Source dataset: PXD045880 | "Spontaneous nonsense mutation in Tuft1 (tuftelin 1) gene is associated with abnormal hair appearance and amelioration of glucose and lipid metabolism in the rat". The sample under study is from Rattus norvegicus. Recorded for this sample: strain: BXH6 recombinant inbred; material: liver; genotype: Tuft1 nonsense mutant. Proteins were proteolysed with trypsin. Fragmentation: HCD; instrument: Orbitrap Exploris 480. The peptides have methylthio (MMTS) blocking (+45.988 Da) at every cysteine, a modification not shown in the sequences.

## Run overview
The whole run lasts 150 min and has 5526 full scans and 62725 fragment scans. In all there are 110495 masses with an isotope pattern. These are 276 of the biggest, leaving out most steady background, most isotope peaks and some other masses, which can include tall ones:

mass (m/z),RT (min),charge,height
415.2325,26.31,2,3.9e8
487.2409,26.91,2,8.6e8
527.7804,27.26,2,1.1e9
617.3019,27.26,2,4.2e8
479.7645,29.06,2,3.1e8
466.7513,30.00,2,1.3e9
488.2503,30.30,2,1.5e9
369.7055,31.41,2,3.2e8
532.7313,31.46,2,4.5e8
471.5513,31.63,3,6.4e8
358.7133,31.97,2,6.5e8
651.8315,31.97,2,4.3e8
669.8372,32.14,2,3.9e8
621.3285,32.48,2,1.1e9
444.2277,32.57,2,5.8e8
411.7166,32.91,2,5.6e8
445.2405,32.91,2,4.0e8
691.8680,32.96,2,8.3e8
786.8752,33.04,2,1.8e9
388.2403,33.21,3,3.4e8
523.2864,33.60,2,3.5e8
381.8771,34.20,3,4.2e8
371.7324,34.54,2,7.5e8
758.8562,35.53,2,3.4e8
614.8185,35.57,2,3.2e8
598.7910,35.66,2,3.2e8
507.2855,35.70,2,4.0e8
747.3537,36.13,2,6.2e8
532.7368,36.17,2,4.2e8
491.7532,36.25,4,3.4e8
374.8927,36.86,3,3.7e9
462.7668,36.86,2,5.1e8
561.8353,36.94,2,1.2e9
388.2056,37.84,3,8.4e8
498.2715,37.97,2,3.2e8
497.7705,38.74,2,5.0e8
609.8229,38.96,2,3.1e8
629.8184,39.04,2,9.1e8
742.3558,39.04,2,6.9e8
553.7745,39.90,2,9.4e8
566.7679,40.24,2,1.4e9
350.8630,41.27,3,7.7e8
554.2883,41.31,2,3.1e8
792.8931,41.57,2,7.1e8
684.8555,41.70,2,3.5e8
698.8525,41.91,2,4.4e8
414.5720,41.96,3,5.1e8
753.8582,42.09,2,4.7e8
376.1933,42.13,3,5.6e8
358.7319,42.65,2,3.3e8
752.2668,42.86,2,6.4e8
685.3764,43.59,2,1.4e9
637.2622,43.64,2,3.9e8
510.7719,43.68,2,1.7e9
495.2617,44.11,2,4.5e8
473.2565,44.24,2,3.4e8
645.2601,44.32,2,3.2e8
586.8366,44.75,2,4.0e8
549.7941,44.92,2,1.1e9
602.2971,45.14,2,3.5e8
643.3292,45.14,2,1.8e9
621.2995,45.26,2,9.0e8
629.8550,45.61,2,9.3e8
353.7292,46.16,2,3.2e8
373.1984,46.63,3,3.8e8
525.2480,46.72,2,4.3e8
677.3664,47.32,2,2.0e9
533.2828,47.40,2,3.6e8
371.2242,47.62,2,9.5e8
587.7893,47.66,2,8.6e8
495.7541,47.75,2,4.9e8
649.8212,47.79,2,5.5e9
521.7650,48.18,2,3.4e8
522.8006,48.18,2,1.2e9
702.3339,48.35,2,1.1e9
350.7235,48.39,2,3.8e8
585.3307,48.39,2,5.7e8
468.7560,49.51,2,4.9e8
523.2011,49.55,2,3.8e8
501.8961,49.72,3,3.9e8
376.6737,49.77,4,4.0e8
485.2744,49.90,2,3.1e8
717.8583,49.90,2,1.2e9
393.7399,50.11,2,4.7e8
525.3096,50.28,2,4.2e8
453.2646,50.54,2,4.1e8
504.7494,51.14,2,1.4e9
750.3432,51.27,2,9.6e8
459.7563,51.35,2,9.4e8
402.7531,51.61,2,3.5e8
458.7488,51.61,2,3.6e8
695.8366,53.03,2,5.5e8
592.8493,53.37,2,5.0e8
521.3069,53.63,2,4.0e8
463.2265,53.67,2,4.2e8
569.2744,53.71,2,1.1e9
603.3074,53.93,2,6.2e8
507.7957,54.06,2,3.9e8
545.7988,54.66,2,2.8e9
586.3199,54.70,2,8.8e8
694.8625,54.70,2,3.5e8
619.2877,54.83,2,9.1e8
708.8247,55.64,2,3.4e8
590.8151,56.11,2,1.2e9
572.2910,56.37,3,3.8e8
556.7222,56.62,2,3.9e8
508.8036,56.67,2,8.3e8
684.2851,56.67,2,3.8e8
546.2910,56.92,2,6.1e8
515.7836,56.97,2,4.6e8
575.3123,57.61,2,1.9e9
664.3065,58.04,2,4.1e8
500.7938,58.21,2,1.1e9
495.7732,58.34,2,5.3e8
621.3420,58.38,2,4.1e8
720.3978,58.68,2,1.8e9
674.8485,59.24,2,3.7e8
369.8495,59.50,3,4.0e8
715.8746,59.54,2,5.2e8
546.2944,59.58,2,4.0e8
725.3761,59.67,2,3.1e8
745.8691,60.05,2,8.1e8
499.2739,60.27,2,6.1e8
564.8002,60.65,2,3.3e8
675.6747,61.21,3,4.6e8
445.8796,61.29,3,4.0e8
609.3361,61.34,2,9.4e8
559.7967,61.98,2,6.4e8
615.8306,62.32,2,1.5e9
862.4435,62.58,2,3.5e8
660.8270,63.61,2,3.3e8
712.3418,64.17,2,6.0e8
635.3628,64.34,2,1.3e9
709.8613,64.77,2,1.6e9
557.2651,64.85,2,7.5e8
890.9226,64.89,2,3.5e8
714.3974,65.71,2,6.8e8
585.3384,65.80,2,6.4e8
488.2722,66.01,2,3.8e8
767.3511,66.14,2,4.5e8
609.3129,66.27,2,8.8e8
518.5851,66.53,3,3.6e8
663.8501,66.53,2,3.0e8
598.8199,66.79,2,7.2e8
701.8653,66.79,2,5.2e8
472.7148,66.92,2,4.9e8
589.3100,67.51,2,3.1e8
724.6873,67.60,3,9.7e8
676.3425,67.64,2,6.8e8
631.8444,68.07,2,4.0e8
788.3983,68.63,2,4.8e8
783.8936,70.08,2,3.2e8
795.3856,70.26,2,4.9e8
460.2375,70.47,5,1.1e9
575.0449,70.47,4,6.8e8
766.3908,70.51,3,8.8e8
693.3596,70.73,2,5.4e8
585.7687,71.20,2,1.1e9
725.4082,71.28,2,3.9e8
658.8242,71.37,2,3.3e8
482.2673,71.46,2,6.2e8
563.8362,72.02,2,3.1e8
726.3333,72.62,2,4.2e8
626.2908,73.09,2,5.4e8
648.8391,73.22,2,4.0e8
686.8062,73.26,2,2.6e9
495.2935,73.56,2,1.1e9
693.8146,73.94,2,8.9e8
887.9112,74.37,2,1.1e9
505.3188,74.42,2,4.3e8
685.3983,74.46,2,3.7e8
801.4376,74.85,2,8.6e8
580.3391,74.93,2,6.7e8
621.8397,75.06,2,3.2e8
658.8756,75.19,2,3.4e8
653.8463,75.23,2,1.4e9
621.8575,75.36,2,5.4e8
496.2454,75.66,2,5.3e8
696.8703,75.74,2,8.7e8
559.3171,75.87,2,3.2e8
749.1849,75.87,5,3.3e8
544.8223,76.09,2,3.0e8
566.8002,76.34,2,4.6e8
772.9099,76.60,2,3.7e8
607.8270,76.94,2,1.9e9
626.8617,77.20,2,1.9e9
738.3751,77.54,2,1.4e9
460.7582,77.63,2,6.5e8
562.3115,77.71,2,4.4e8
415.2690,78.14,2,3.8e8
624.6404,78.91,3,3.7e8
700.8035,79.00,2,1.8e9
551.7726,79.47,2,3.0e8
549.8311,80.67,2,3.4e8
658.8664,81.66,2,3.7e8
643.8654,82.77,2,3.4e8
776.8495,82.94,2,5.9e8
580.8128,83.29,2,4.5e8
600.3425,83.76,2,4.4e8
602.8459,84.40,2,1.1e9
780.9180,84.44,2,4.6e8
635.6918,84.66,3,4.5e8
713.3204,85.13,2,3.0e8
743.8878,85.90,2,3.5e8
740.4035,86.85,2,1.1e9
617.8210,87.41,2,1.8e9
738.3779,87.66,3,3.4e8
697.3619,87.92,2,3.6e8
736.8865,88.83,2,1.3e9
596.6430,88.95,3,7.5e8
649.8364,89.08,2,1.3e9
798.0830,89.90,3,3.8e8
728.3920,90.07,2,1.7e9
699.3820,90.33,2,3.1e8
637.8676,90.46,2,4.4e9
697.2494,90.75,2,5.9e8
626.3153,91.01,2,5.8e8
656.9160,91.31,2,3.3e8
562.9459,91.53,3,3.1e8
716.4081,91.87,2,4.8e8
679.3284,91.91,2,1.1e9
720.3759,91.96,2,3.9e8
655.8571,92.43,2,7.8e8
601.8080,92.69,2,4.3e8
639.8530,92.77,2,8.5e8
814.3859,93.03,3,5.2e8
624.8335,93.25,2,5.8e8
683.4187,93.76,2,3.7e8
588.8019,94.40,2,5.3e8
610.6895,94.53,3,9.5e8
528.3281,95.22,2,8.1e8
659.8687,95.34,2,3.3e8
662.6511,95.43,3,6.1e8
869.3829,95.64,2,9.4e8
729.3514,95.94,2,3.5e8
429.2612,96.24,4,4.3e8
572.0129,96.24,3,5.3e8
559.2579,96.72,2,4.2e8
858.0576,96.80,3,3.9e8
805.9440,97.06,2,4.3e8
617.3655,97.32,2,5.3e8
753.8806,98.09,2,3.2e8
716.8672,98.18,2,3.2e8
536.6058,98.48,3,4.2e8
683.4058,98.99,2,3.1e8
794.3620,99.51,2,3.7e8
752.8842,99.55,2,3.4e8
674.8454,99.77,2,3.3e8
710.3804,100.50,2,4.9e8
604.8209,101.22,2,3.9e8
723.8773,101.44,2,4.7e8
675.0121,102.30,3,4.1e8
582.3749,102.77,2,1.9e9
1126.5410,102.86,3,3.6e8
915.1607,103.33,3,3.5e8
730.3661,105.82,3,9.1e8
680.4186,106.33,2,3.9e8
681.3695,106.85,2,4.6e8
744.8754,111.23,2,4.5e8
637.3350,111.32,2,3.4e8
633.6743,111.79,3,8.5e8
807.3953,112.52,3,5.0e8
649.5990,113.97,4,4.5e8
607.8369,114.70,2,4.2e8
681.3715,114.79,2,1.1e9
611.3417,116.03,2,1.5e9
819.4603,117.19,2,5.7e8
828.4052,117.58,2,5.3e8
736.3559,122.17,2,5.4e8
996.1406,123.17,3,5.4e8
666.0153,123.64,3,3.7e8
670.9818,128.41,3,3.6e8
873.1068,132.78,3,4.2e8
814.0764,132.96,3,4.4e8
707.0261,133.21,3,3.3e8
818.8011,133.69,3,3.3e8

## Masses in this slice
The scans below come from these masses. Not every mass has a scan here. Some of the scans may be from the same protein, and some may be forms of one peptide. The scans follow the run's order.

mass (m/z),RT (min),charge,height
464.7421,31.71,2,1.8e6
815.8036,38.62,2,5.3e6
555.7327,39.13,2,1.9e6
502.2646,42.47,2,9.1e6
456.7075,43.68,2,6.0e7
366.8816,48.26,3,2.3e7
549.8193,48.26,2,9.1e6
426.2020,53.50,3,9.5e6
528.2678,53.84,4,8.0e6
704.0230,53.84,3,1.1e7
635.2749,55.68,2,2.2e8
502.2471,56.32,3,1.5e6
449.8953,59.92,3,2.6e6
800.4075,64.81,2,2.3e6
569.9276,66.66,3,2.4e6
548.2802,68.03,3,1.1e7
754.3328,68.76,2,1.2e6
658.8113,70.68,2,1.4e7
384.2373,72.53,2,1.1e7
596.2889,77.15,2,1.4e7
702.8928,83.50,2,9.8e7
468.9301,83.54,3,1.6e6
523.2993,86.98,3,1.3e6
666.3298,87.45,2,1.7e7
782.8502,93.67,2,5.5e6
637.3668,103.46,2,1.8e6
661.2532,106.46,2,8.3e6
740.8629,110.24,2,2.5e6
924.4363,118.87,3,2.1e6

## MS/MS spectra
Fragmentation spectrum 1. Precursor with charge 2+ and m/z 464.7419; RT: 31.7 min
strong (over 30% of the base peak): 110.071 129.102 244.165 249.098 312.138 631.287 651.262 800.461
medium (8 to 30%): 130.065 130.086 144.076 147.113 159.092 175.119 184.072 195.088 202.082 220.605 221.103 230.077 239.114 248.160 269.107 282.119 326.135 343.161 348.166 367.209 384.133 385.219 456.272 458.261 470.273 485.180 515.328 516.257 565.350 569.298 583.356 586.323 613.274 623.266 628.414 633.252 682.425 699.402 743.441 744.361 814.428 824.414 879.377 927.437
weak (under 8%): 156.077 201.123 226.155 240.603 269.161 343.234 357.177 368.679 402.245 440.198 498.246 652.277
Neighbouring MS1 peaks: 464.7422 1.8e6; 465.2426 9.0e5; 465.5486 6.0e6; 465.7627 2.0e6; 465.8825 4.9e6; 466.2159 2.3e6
Shortlist: {"NDLQDVPK": 0.99}
Protein: Spartin (Spart, E9PT90)
Peaks accounted for:
mz,ion
129.10,y1-H2O+
130.09,y1-NH3+
147.11,y1+
202.08,a2+
226.16,y2-H2O+
230.08,b2+
244.17,y2+
326.14,b3-NH3+
343.16,b3+
343.23,y3+
357.18,int DLQ
458.26,y4+
569.30,y5-NH3+
586.32,y5+
699.40,y6+
814.43,y7+
Probable second peptide in the scan: KGDLLLNR, 2+, precursor 464.78. Ions: y1+ 175.12, y3+ 402.25, y4+ 515.33, y5+ 628.41, y6+ 743.44, y7+ 800.46

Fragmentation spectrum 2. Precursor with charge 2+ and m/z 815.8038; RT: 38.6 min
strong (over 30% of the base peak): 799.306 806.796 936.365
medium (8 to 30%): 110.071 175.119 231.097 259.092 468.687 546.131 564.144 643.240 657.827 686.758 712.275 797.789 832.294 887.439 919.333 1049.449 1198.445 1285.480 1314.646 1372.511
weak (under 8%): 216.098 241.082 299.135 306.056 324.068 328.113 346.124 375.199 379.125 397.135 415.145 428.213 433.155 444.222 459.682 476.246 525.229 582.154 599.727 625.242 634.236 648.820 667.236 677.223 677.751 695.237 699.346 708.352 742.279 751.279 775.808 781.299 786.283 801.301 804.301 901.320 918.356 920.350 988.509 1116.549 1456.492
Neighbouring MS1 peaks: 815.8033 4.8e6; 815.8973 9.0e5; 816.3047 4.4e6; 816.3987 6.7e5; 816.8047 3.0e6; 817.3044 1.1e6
Shortlist: {"EESSCIHSSCTAER": 0.99}
Protein: Alpha-1-inhibitor 3 (A1i3, P14046) (or a close relative)
Peaks accounted for:
mz,ion
110.07,imm. H
175.12,y1+
231.10,a2+
241.08,b2-H2O+
259.09,b2+
306.06,int SSC-H2O
324.07,int SSC
328.11,b3-H2O+
346.12,b3+
375.20,y3+
415.15,b4-H2O+
433.16,b4+
459.68,y8-H2O++
468.69,y8++
476.25,y4+
525.23,y9++
564.14,b5-H2O+
582.15,b5+
599.73,y10++
625.24,y5+
634.24,y11-H2O++
643.24,y11++
677.22,b6-H2O+
677.75,y12-H2O++
686.76,y12++
695.24,b6+
712.28,y6+
742.28,y13-H2O++
751.28,y13++
781.30,y7-H2O+
799.31,y7+
804.30,a7+
806.80,parent-H2O++
832.29,b7+
901.32,b8-H2O+
918.36,y8-H2O+
919.33,b8+
936.37,y8+
1049.45,y9+
1198.45,y10+
1285.48,y11+
1372.51,y12+
1456.49,b13+

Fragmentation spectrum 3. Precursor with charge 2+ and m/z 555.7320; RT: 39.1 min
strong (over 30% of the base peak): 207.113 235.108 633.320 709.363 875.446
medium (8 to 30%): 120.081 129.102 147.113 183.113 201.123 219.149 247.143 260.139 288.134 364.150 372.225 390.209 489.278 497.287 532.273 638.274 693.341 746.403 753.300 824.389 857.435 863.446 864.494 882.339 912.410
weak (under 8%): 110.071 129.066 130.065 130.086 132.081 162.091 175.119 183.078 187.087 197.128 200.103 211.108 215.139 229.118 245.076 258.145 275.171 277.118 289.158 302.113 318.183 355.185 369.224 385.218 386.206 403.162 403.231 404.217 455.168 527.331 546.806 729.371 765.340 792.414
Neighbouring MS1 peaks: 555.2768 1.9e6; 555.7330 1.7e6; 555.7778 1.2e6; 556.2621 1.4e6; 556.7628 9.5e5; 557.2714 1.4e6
Shortlist: {"EVEDCVTNR": 0.99}
Protein: Complement component C8 beta chain (C8b, P55314)
Peaks accounted for:
mz,ion
175.12,y1+
201.12,a2+
211.11,b2-H2O+
229.12,b2+
289.16,y2+
390.21,y3+
489.28,y4+
638.27,y5+
753.30,y6+
882.34,y7+
Probable second peptide in the scan: TWDPDQPPR, 2+, precursor 556.26. Ions: b2+ 288.13, y3+ 369.22, b3+ 403.16, y6+ 709.36, y7+ 824.39

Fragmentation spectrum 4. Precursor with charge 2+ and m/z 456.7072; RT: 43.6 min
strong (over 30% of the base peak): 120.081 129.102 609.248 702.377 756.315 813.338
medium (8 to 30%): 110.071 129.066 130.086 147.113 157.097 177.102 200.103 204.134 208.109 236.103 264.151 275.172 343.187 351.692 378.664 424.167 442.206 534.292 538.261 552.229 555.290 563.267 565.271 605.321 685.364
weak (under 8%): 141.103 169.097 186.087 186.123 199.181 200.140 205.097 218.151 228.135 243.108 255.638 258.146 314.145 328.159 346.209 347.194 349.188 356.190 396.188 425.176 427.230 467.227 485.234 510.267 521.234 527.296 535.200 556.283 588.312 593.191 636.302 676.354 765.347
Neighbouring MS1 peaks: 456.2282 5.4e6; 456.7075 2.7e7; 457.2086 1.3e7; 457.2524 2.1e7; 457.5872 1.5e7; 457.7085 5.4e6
Shortlist: {"VGFGQCAGK": 0.99}
Protein: Fumarylacetoacetase (Fah, P25093)
Peaks accounted for:
mz,ion
120.08,imm. F
129.10,a2+
130.09,y1-NH3+
147.11,y1+
157.10,b2+
177.10,int GF-CO
186.09,int GQ
186.12,y2-H2O+
204.13,y2+
205.10,int GF
258.15,y3-NH3+
275.17,y3+
378.66,y7++
424.17,y4+
535.20,y5-NH3+
552.23,y5+
609.25,y6+
756.32,y7+
813.34,y8+
Probable second peptide in the scan: GAAQNIIPASTGAAK, 3+, precursor 457.25. Ions: b2+ 129.07, b3+ 200.10, y2+ 218.15, b4+ 328.16, y4+ 346.21, b5+ 442.21, y6+ 534.29, b6+ 555.29, y7+ 605.32, y8+ 702.38

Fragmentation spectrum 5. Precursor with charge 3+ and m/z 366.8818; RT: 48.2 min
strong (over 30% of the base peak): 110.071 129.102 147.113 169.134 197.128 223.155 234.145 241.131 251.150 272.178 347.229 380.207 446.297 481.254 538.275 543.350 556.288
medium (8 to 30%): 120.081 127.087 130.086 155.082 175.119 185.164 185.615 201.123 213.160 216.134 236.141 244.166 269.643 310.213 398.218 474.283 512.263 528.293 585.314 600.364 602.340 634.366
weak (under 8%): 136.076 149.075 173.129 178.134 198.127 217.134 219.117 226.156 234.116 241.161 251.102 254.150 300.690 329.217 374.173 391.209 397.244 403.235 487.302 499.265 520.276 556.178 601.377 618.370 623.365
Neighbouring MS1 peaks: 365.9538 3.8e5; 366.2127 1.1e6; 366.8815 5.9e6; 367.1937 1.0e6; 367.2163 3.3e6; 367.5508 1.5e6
Shortlist: {"HLFTGPVLSK": 0.99}
Protein: Fumarylacetoacetase (Fah, P25093)
Peaks accounted for:
mz,ion
110.07,imm. H
120.08,imm. F
127.09,int GP-CO
129.10,y1-H2O+
130.09,y1-NH3+
147.11,y1+
155.08,int GP
169.13,int PV-CO
173.13,int LS-CO
185.16,int VL-CO
197.13,int PV
201.12,int LS
213.16,int VL
216.13,y2-H2O+
223.16,a2+
234.15,y2+
241.13,b4-H2O++
251.15,b2+
254.15,int GPV
269.64,b5-H2O++
272.18,y5++
300.69,y6++
310.21,int PVL
329.22,y3-H2O+
347.23,y3+
380.21,b3-H2O+
397.24,int PVLS
398.22,b3+
446.30,y4+
481.25,b4-H2O+
499.27,b4+
528.29,a5+
538.28,b5-H2O+
543.35,y5+
556.29,b5+

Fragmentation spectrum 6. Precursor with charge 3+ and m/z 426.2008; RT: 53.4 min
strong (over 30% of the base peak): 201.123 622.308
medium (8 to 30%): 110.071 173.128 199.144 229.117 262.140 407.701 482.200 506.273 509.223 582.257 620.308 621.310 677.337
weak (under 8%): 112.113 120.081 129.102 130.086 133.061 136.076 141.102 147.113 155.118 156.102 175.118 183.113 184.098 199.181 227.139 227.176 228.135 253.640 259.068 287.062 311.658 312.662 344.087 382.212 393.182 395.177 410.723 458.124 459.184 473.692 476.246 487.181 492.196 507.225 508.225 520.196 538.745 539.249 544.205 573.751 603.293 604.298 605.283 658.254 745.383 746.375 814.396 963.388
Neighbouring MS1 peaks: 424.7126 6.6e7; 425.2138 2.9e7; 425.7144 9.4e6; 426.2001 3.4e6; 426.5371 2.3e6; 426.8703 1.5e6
Shortlist: {"ISLCHGNPSFR": 0.99}
Protein: a variant or close relative of Alpha-1-inhibitor 3 (A1i3, P14046)
Peaks accounted for:
mz,ion
110.07,imm. H
120.08,imm. F
173.13,a2+
175.12,y1+
183.11,b2-H2O+
201.12,b2+
253.64,y4++
259.07,int CH-CO
287.06,int CH
344.09,int CHG
407.70,y7++
458.12,int CHGN
482.20,y8++
487.18,int SLCH
506.27,y4+
538.75,y9++
539.25,y9++ iso1
582.26,y10++
603.29,y5-NH3+
677.34,y6+
814.40,y7+
963.39,y8+

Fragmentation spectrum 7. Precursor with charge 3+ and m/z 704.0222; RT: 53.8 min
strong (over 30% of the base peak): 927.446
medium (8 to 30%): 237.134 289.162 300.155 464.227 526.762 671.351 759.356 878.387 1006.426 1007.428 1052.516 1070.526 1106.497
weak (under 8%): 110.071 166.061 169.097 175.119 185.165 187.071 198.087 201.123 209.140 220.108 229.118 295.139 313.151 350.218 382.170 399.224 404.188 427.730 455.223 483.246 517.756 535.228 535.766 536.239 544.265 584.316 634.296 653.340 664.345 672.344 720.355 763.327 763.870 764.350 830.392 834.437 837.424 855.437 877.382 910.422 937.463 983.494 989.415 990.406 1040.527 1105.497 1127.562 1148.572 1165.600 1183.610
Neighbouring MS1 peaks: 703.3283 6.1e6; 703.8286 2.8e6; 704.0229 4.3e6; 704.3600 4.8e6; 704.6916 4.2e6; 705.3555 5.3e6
Shortlist: {"VHLSFSPSQSLPASQTHMR": 0.99}
Protein: Alpha-1-inhibitor 3 (A1i3, P14046) (or a close relative)
Peaks accounted for:
mz,ion
110.07,imm. H
169.10,int PA
175.12,y1+
201.12,int LS
209.14,a2+
237.13,b2+
295.14,int PSQ-H2O
313.15,int PSQ
350.22,b3+
455.22,y8-H2O++
464.23,y8++
483.25,b9-H2O++
526.76,b10-H2O++
535.77,b10++
544.27,y4+
584.32,b5+
653.34,b6-H2O+
671.35,b6+
720.36,y13++
759.36,y6+
763.87,y14++
830.39,y7+
855.44,b8+
910.42,y8-NH3+
927.45,y8+
937.46,y17++
983.49,b9+
1040.53,y9+
1052.52,b10-H2O+
1070.53,b10+
1127.56,y10+
1165.60,b11-H2O+
1183.61,b11+

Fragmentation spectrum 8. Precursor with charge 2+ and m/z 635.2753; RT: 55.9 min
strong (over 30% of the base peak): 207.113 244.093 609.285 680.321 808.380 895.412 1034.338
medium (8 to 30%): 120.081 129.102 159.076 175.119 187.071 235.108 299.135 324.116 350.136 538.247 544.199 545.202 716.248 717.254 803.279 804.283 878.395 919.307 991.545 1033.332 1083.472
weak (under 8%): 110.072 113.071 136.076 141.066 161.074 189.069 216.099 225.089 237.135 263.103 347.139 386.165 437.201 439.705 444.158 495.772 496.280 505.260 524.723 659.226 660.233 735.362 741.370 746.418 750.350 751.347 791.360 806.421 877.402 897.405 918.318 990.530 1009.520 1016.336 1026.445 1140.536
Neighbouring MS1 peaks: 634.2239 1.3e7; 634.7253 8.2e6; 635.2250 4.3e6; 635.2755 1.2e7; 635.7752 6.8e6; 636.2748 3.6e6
Shortlist: {"GEGMSQAATICR": 0.99}
Protein: Fumarylacetoacetase (Fah, P25093)
Peaks accounted for:
mz,ion
159.08,a2+
161.07,int GM-CO
175.12,y1+
187.07,b2+
189.07,int GM
216.10,a3+
244.09,b3+
324.12,y2+
347.14,int MSQ
437.20,y3+
444.16,b5-H2O+
538.25,y4+
609.29,y5+
680.32,y6+
791.36,y7-NH3+
808.38,y7+
877.40,y8-H2O+
895.41,y8+
1026.45,y9+
1083.47,y10+

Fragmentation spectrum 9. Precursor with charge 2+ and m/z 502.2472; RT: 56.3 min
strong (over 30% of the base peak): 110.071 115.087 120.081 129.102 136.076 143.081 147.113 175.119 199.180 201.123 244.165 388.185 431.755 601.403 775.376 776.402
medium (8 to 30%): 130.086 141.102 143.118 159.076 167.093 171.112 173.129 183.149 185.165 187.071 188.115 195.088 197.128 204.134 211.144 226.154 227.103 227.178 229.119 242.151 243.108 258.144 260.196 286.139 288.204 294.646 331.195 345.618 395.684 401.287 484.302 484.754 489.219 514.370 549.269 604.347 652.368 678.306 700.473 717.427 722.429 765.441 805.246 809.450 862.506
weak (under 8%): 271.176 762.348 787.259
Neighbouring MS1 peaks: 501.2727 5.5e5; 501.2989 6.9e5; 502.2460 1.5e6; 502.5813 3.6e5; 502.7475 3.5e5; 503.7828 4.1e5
Shortlist: {"DLPEWSEK": 0.65, "something else": 0.35}
Protein: Spartin (Spart, E9PT90), if the peptide is right
Peaks accounted for:
mz,ion
129.10,y1-H2O+
130.09,y1-NH3+
147.11,y1+
201.12,a2+
229.12,b2+
258.14,y2-H2O+
388.19,y6++
549.27,y4+
678.31,y5+

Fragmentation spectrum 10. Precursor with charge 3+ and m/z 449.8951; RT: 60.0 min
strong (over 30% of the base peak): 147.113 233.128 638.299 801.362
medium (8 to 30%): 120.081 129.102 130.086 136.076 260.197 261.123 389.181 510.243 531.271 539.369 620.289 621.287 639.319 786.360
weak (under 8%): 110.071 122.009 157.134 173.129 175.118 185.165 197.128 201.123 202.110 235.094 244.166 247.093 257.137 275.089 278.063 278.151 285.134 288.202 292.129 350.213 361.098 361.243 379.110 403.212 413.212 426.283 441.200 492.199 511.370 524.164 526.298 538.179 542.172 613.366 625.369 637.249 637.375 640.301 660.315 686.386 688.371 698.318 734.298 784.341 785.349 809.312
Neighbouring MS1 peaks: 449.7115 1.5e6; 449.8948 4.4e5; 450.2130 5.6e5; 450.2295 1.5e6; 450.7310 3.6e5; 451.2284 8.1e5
Shortlist: {"RVGLICEGAPMR": 0.90}
Protein: Aminomethyltransferase (Amt, Q5XI85)
Peaks accounted for:
mz,ion
120.08,b2-NH3++
175.12,y1+
202.11,y3++
403.21,y3+
426.28,b4+
511.37,a5+
531.27,y5+
539.37,b5+
660.32,y6+
688.37,b6+
809.31,y7+

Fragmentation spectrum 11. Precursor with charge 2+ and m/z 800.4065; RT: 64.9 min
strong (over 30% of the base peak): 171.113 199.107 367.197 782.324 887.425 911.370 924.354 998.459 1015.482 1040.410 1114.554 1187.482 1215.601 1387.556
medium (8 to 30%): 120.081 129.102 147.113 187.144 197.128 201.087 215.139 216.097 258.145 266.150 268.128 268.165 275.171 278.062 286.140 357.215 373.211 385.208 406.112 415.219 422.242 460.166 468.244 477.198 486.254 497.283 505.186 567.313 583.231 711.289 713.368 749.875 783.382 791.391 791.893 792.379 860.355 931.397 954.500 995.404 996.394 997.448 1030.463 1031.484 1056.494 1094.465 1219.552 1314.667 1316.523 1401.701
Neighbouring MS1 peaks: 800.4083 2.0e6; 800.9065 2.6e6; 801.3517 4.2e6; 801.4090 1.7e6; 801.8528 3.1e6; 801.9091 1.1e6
Shortlist: {"TPSVTVQSSGSFFQK": 0.99}
Protein: a variant or close relative of Alpha-1-inhibitor 3 (A1i3, P14046)
Peaks accounted for:
mz,ion
120.08,imm. F
129.10,y1-H2O+
147.11,y1+
171.11,a2+
199.11,b2+
216.10,int QS
258.15,a3+
268.13,b3-H2O+
275.17,y2+
286.14,b3+
357.22,a4+
367.20,b4-H2O+
385.21,b4+
422.24,y3+
468.24,b5-H2O+
486.25,b5+
567.31,b6-H2O+
713.37,y6+
749.88,y14++
783.38,b8-NH3+
791.39,parent-H2O++
791.89,parent-NH3++
887.43,y8+
998.46,y9-NH3+
1015.48,y9+
1114.55,y10+
1215.60,y11+
1314.67,y12+
1401.70,y13+
Probable second peptide in the scan: LTAEFEEAQSTACR, 2+, precursor 801.35. Ions: b2+ 215.14, b4+ 415.22, y5+ 583.23, y6+ 711.29, y7+ 782.32, y8+ 911.37, y9+ 1040.41, y10+ 1187.48, y11+ 1316.52, y12+ 1387.56

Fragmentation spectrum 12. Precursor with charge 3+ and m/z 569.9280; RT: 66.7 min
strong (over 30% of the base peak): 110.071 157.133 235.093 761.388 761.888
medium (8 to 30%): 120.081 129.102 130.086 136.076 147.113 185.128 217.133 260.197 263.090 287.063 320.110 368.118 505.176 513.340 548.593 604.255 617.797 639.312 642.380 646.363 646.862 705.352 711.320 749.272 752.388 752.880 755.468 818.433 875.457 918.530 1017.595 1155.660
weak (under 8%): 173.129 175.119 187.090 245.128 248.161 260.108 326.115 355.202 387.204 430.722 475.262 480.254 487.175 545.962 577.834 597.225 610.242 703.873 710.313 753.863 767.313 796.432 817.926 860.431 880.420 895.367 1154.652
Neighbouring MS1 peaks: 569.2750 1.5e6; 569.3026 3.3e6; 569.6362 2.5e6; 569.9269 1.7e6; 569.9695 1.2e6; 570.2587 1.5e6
Shortlist: {"HCSLFDVSHM(+15.99)LQTK": 0.99}
Protein: Aminomethyltransferase (Amt, Q5XI85)
Peaks accounted for:
mz,ion
110.07,imm. H
120.08,imm. F
129.10,y1-H2O+
130.09,y1-NH3+
147.11,y1+
248.16,y2+
287.06,b2+
355.20,y6-CH4SO++
387.20,y6++
430.72,y7++
480.25,y8++
487.18,b4+
548.59,parent-CH4SO+++
610.24,b10++
749.27,b6+
796.43,y7-CH4SO+
860.43,y7+

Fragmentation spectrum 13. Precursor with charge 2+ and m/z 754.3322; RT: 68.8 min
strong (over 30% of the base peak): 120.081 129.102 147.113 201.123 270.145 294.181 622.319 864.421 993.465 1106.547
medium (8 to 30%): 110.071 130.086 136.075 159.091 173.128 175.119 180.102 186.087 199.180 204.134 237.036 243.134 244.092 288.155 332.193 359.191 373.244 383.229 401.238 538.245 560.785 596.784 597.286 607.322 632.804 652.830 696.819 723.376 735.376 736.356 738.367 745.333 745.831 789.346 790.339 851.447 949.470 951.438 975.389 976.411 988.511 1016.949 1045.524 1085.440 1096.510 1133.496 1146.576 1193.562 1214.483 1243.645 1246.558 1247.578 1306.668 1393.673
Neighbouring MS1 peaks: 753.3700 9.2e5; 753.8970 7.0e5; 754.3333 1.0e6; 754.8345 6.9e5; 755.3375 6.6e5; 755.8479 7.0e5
Shortlist: {"DCPTGHLTVDEFK": 0.99}
Protein: Hippocalcin-like protein 1 (Hpcal1, P62749)
Peaks accounted for:
mz,ion
110.07,imm. H
120.08,imm. F
129.10,y1-H2O+
130.09,y1-NH3+
147.11,y1+
237.04,a2+
294.18,y2+
607.32,int PTGHLT
622.32,y11++
696.82,y12++
738.37,y6+
745.33,parent-H2O++
745.83,parent-H2O++ iso1
851.45,y7+
988.51,y8+
1045.52,y9+
1085.44,b10+
1146.58,y10+
1214.48,b11+

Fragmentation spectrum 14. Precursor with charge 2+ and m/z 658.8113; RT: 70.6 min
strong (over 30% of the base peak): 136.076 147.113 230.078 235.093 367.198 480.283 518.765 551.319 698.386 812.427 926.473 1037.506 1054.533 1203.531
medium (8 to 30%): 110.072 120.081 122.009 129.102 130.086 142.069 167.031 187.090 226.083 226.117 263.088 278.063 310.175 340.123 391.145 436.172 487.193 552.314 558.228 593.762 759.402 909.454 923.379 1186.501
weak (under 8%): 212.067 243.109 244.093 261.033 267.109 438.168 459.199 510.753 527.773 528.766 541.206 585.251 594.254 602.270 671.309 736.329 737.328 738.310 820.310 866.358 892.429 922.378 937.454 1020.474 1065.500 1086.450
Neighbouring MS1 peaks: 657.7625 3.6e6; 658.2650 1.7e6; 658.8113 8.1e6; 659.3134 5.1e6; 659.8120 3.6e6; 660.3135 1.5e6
Shortlist: {"LCQNNFALGYK": 0.99}
Protein: Non-selective voltage-gated ion channel VDAC3 (Vdac3, Q9R1Z0)
Peaks accounted for:
mz,ion
120.08,imm. F
129.10,y1-H2O+
130.09,y1-NH3+
136.08,imm. Y
147.11,y1+
235.09,a2+
243.11,int QN
263.09,b2+
278.06,int CQ
310.18,y2+
367.20,y3+
391.15,b3+
480.28,y4+
527.77,y9++
551.32,y5+
593.76,y10-NH3++
602.27,y10++
698.39,y6+
812.43,y7+
820.31,b7-NH3+
909.45,y8-NH3+
926.47,y8+
1037.51,y9-NH3+
1054.53,y9+
1186.50,y10-NH3+
1203.53,y10+

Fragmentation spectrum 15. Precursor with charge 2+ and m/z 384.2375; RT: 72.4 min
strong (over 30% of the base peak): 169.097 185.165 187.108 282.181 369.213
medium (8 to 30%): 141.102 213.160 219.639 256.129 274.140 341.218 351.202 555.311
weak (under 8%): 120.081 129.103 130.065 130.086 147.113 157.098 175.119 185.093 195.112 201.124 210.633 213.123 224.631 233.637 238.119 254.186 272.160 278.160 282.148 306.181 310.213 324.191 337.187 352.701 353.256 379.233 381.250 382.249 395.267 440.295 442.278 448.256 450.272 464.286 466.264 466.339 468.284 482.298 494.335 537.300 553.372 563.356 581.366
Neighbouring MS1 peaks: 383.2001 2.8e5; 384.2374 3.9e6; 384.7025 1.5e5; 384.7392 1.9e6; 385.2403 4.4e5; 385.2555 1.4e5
Shortlist: {"VLPALSPA": 0.99}
Protein: Fumarylacetoacetase (Fah, P25093)
Peaks accounted for:
mz,ion
157.10,int SP-CO
169.10,y2-H2O+
185.09,int SP
185.17,a2+
187.11,y2+
201.12,int LS
213.16,b2+
256.13,y3-H2O+
272.16,int ALS
274.14,y3+
282.18,int LPA
310.21,b3+
353.26,a4+
369.21,y4-H2O+
381.25,b4+
395.27,int LPAL
466.26,int PALSP
466.34,a5+
494.34,b5+
537.30,y6-H2O+
553.37,a6+
555.31,y6+
563.36,b6-H2O+
581.37,b6+

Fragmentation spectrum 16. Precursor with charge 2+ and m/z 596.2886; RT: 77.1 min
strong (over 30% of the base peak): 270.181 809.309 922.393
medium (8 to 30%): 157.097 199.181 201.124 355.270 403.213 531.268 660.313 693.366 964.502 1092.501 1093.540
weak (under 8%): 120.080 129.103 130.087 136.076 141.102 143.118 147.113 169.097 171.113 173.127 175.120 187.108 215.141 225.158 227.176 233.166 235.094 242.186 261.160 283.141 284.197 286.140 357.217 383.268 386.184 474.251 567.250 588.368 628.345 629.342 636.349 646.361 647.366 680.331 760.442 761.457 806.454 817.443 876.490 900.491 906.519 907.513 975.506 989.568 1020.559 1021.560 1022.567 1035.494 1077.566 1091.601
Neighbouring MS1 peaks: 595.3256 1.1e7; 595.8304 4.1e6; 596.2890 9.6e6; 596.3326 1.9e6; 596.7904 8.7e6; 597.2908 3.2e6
Against scan 10, this peptide measures about 156.10 Da lighter. The peaks in common include that scan's y1+, y3+, y5+, y6+ and y7+. Moved by the same mass: that scan's b4+ to 270.18 (b3+ here), b5+ to 383.27 (b4+ here).
Shortlist: {"VGLICEGAPMR": 0.99}
Protein: Aminomethyltransferase (Amt, Q5XI85)
Peaks accounted for:
mz,ion
129.10,a2+
141.10,int AP-CO
143.12,int GL-CO
157.10,b2+
169.10,int AP
171.11,int GL
175.12,y1+
199.18,int LI-CO
227.18,int LI
242.19,a3+
270.18,b3+
284.20,int GLI
355.27,a4+
383.27,b4+
386.18,y3-NH3+
403.21,y3+
474.25,y4+
531.27,y5+
660.31,y6+
809.31,y7+
922.39,y8+
1092.50,y10+

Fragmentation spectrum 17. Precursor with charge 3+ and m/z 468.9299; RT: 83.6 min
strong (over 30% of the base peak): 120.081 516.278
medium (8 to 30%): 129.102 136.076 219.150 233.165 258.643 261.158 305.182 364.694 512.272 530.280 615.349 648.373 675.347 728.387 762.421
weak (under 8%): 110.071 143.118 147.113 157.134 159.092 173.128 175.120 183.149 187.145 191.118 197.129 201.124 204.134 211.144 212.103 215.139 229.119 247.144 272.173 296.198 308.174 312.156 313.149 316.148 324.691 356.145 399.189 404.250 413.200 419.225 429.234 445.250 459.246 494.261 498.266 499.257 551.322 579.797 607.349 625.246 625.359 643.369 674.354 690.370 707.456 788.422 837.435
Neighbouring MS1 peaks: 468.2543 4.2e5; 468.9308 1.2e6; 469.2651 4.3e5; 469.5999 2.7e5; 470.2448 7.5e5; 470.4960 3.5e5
Shortlist: {"LTVDTIFVPNTGK": 0.99}
Protein: Non-selective voltage-gated ion channel VDAC3 (Vdac3, Q9R1Z0)
Peaks accounted for:
mz,ion
120.08,imm. F
129.10,y1-H2O+
147.11,y1+
173.13,int TV-CO
187.15,a2+
197.13,b2-H2O+
201.12,int TV
204.13,y2+
212.10,int PN
215.14,b2+
219.15,int FV-CO
233.17,int IF-CO
247.14,int FV
258.64,y5++
261.16,int IF
296.20,b3-H2O+
305.18,y3+
308.17,y6++
313.15,int PNT
316.15,int TVD
419.23,y4+
429.23,b4+
498.27,y5-H2O+
512.27,b5-H2O+
516.28,y5+
530.28,b5+
615.35,y6+
625.36,b6-H2O+
643.37,b6+
762.42,y7+

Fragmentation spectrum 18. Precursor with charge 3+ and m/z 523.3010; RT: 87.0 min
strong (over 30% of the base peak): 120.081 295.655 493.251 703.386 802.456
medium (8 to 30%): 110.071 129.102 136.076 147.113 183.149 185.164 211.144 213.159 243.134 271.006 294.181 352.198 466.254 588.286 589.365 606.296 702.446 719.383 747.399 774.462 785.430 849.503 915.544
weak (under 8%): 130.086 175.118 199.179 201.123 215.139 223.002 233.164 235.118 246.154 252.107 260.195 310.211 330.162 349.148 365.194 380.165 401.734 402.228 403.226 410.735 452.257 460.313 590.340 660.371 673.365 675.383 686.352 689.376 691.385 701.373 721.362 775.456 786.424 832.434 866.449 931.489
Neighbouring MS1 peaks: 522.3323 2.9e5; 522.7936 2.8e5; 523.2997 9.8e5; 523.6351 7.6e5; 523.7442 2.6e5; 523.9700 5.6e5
Shortlist: {"HPVQGSLFIESLIK": 0.99}
Protein: Caspase 1 (Casp1, A0ABK0LW55)
Peaks accounted for:
mz,ion
110.07,imm. H
120.08,imm. F
129.10,y1-H2O+
130.09,y1-NH3+
147.11,y1+
235.12,b2+
260.20,y2+
460.31,y4+
588.29,b6-H2O+
589.37,y5+
606.30,b6+
691.39,a7+
701.37,b7-H2O+
702.45,y6+
719.38,b7+
849.50,y7+
866.45,b8+

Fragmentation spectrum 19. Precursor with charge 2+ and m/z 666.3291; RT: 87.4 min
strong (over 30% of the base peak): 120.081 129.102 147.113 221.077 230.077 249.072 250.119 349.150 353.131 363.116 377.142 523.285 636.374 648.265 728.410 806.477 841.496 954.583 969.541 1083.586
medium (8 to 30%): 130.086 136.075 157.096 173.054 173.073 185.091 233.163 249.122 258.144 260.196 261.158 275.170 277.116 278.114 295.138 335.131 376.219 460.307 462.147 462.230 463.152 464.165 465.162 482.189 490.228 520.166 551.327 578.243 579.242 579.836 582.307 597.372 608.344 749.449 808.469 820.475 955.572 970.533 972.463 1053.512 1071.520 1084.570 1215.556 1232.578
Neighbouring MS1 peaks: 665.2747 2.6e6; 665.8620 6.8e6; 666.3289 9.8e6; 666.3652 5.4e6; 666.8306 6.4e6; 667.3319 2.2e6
Shortlist: {"VCNYGLIFTQK": 0.99}
Protein: Non-selective voltage-gated ion channel VDAC3 (Vdac3, Q9R1Z0)
Peaks accounted for:
mz,ion
120.08,imm. F
129.10,y1-H2O+
130.09,y1-NH3+
136.08,imm. Y
147.11,y1+
221.08,a2+
233.16,int IF-CO
249.07,b2+
249.12,int FT
250.12,int NY-CO
258.14,y2-NH3+
261.16,int IF
275.17,y2+
278.11,int NY
363.12,b3+
376.22,y3+
523.29,y4+
636.37,y5+
749.45,y6+
806.48,y7+
969.54,y8+
1083.59,y9+
1215.56,y10-NH3+
1232.58,y10+
Probable second peptide in the scan: DGGFLLMHTVLK, 2+, precursor 665.87. Ions: b2+ 173.05, b3+ 230.08, y2+ 260.20, b4+ 377.14, b5+ 490.23, y5+ 597.37, y6+ 728.41, y7+ 841.50, y8+ 954.58, b9+ 972.46

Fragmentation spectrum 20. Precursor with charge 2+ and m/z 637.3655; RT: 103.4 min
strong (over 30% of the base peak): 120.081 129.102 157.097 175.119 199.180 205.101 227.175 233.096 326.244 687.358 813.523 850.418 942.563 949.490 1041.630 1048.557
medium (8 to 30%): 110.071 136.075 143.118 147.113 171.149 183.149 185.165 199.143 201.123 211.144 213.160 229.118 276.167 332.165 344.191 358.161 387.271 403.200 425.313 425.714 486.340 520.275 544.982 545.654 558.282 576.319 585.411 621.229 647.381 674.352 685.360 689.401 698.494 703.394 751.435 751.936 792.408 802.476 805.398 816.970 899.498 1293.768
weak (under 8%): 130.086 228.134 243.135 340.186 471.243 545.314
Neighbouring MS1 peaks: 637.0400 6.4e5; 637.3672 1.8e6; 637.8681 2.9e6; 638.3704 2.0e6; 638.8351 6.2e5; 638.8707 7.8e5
Shortlist: {"TMVEDLVVLVR": 0.99}
Protein: Complement component C8 beta chain (C8b, P55314)
Peaks accounted for:
mz,ion
175.12,y1+
205.10,a2+
233.10,b2+
332.17,b3+
358.16,int EDL
387.27,y3+
486.34,y4+
585.41,y5+
698.49,y6+
813.52,y7+
942.56,y8+
1041.63,y9+
Probable second peptide in the scan: LLVVYPWTQR, 2+, precursor 637.87. Ions: b2+ 227.18, b3+ 326.24, b4+ 425.31, y5+ 687.36, y6+ 850.42, y7+ 949.49, y8+ 1048.56

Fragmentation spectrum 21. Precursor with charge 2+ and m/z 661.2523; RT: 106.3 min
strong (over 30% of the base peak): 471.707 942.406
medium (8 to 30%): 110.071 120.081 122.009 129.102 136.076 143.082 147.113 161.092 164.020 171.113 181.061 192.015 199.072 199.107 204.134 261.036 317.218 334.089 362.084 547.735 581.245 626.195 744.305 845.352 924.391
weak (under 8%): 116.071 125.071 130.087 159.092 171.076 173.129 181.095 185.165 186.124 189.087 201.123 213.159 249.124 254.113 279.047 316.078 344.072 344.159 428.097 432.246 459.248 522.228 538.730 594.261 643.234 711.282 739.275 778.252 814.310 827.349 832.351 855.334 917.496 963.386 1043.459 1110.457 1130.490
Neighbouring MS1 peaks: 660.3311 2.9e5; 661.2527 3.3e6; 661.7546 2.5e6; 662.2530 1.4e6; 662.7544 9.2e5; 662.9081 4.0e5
Shortlist: {"(+42.01)-CSTPTYCDLGK": 0.99}
Protein: Non-selective voltage-gated ion channel VDAC3 (Vdac3, Q9R1Z0)
Peaks accounted for:
mz,ion
129.10,y1-H2O+
130.09,y1-NH3+
136.08,imm. Y
147.11,y1+
161.09,int ST-CO
164.02,a1+
171.08,int ST-H2O
171.11,int LG
181.10,int TP-H2O
186.12,y2-H2O+
189.09,int ST
192.02,b1+
199.11,int TP
204.13,y2+
261.04,b2-H2O+
279.05,b2+
317.22,y3+
362.08,b3-H2O+
428.10,int YCD
432.25,y4+
471.71,y8++
522.23,y9++
581.25,y5+
626.20,int PTYCD
739.28,int PTYCDL
744.31,y6+
827.35,y7-H2O+
845.35,y7+
924.39,y8-H2O+
942.41,y8+
1043.46,y9+
1130.49,y10+

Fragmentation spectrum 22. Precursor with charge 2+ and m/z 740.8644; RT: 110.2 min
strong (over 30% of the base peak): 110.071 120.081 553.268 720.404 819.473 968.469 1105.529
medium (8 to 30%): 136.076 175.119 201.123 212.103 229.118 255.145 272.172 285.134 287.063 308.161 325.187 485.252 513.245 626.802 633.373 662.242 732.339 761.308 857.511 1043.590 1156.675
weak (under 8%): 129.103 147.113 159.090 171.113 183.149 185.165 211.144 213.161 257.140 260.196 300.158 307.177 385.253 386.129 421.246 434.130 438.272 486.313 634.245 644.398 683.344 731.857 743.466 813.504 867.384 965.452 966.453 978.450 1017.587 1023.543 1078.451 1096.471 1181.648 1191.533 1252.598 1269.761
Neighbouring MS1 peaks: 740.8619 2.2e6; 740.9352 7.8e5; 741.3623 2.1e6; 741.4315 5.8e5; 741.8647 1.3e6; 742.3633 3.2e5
Shortlist: {"DLFHCVSFTIPR": 0.65, "DLFHCVSFTLPR": 0.25}
These differ only by I and L, which have the same mass.
Protein: Alpha-1-inhibitor 3 (A1i3, P14046)
Peaks accounted for (best match):
mz,ion
110.07,imm. H
120.08,imm. F
175.12,y1+
183.15,int IP-CO
201.12,a2+
211.14,int IP
229.12,b2+
255.15,y2-NH3+
257.14,int FH-CO
272.17,y2+
285.13,int FH
287.06,int HC
385.25,y3+
386.13,int HCV
434.13,int FHC
485.25,a4+
513.25,b4+
553.27,y9++
626.80,y10++
633.37,y5+
634.25,a5+
662.24,b5+
683.34,y11++
720.40,y6+
731.86,parent-H2O++
732.34,parent-NH3++
761.31,b6+
819.47,y7+
968.47,y8+
1078.45,b9-H2O+
1105.53,y9+
1191.53,b10-H2O+
1252.60,y10+
Probable second peptide in the scan: NPILWNVADVVIK, 2+, precursor 740.93. Ions: y1+ 147.11, b2+ 212.10, y2+ 260.20, b3+ 325.19, b4+ 438.27, y6+ 644.40, y7+ 743.47, y8+ 857.51, y9+ 1043.59, y10+ 1156.68, y11+ 1269.76

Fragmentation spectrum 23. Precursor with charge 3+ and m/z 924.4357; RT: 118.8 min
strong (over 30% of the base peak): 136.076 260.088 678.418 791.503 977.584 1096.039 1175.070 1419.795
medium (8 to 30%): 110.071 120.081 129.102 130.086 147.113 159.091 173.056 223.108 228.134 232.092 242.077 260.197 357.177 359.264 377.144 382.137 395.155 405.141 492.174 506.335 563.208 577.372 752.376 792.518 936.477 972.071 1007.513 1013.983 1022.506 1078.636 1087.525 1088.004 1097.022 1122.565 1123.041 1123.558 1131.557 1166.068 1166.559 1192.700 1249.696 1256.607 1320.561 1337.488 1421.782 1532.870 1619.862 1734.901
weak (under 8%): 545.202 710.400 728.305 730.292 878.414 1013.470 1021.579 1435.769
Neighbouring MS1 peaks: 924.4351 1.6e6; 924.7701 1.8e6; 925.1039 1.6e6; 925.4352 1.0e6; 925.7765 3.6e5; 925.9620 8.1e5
Shortlist: {"DGSYSAFGDHDGKGQGNTWLTAFVLK": 0.90}
Protein: a variant or close relative of Alpha-1-inhibitor 3 (A1i3, P14046)
Peaks accounted for:
mz,ion
110.07,imm. H
120.08,imm. F
129.10,y1-H2O+
130.09,y1-NH3+
136.08,imm. Y
147.11,y1+
159.09,imm. W
173.06,b2+
232.09,a3+
242.08,b3-H2O+
260.09,b3+
260.20,y2+
359.26,y3+
395.16,int GSYS
405.14,b4-H2O+
492.17,b5-H2O+
506.34,y4+
563.21,b6-H2O+
577.37,y5+
678.42,y6+
791.50,y7+
936.48,y17++
977.58,y8+
1022.51,y19++
1078.64,y9+
1087.53,y20-NH3++
1096.04,y20++
1122.57,y21-H2O++
1123.04,y21-NH3++
1131.56,y21++
1166.07,y22-H2O++
1166.56,y22-NH3++
1175.07,y22++
1249.70,y11+
1256.61,y23++
1619.86,y15+
1734.90,y16+

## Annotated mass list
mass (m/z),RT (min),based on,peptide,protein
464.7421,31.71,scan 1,NDLQDVPK,Spart
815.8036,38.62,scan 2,EESSCIHSSCTAER,A1i3 (or a close relative)
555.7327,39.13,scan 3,EVEDCVTNR,C8b
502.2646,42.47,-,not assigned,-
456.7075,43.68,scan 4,VGFGQCAGK,Fah
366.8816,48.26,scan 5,HLFTGPVLSK,Fah
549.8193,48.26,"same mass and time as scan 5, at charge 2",HLFTGPVLSK,Fah
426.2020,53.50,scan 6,ISLCHGNPSFR,a variant or close relative of A1i3
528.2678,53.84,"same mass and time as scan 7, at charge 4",VHLSFSPSQSLPASQTHMR,A1i3 (or a close relative)
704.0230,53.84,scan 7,VHLSFSPSQSLPASQTHMR,A1i3 (or a close relative)
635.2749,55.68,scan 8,GEGMSQAATICR,Fah
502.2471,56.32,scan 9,DLPEWSEK (uncertain),"Spart, if the peptide is right"
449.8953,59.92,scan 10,RVGLICEGAPMR,Amt
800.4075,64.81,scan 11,TPSVTVQSSGSFFQK,a variant or close relative of A1i3
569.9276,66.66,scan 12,HCSLFDVSHM(+15.99)LQTK,Amt
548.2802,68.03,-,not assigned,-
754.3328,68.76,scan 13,DCPTGHLTVDEFK,Hpcal1
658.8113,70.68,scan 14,LCQNNFALGYK,Vdac3
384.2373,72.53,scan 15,VLPALSPA,Fah
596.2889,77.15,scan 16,VGLICEGAPMR,Amt
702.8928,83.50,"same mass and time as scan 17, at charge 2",LTVDTIFVPNTGK,Vdac3
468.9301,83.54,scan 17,LTVDTIFVPNTGK,Vdac3
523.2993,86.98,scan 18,HPVQGSLFIESLIK,Casp1
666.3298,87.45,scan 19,VCNYGLIFTQK,Vdac3
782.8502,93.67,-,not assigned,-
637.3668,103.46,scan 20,TMVEDLVVLVR,C8b
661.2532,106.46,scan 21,(+42.01)-CSTPTYCDLGK,Vdac3
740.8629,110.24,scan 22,DLFHCVSFTIPR (I or L uncertain),A1i3
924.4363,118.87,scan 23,DGSYSAFGDHDGKGQGNTWLTAFVLK,a variant or close relative of A1i3

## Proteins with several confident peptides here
- Scans 2, 6, 7, 11, 22 and 23: 6 peptides of Alpha-1-inhibitor 3 (A1i3, P14046) or of its close relatives.
- Scans 3 and 20: 2 peptides of Complement component C8 beta chain (C8b, P55314). These scans cover residues 105-113 and 417-427 of its 589 residues.
- Scans 4, 5, 8 and 15: 4 peptides of Fumarylacetoacetase (Fah, P25093). These scans cover residues 48-57, 305-316 and 403-419 of its 419 residues.
- Scans 10, 12 and 16: 3 peptides of Aminomethyltransferase (Amt, Q5XI85). These scans cover residues 75-88 and 320-331 of its 403 residues.
- Scans 14, 17, 19 and 21: 4 peptides of Non-selective voltage-gated ion channel VDAC3 (Vdac3, Q9R1Z0). These scans cover residues 2-12, 64-74, 97-109 and 164-174 of its 283 residues.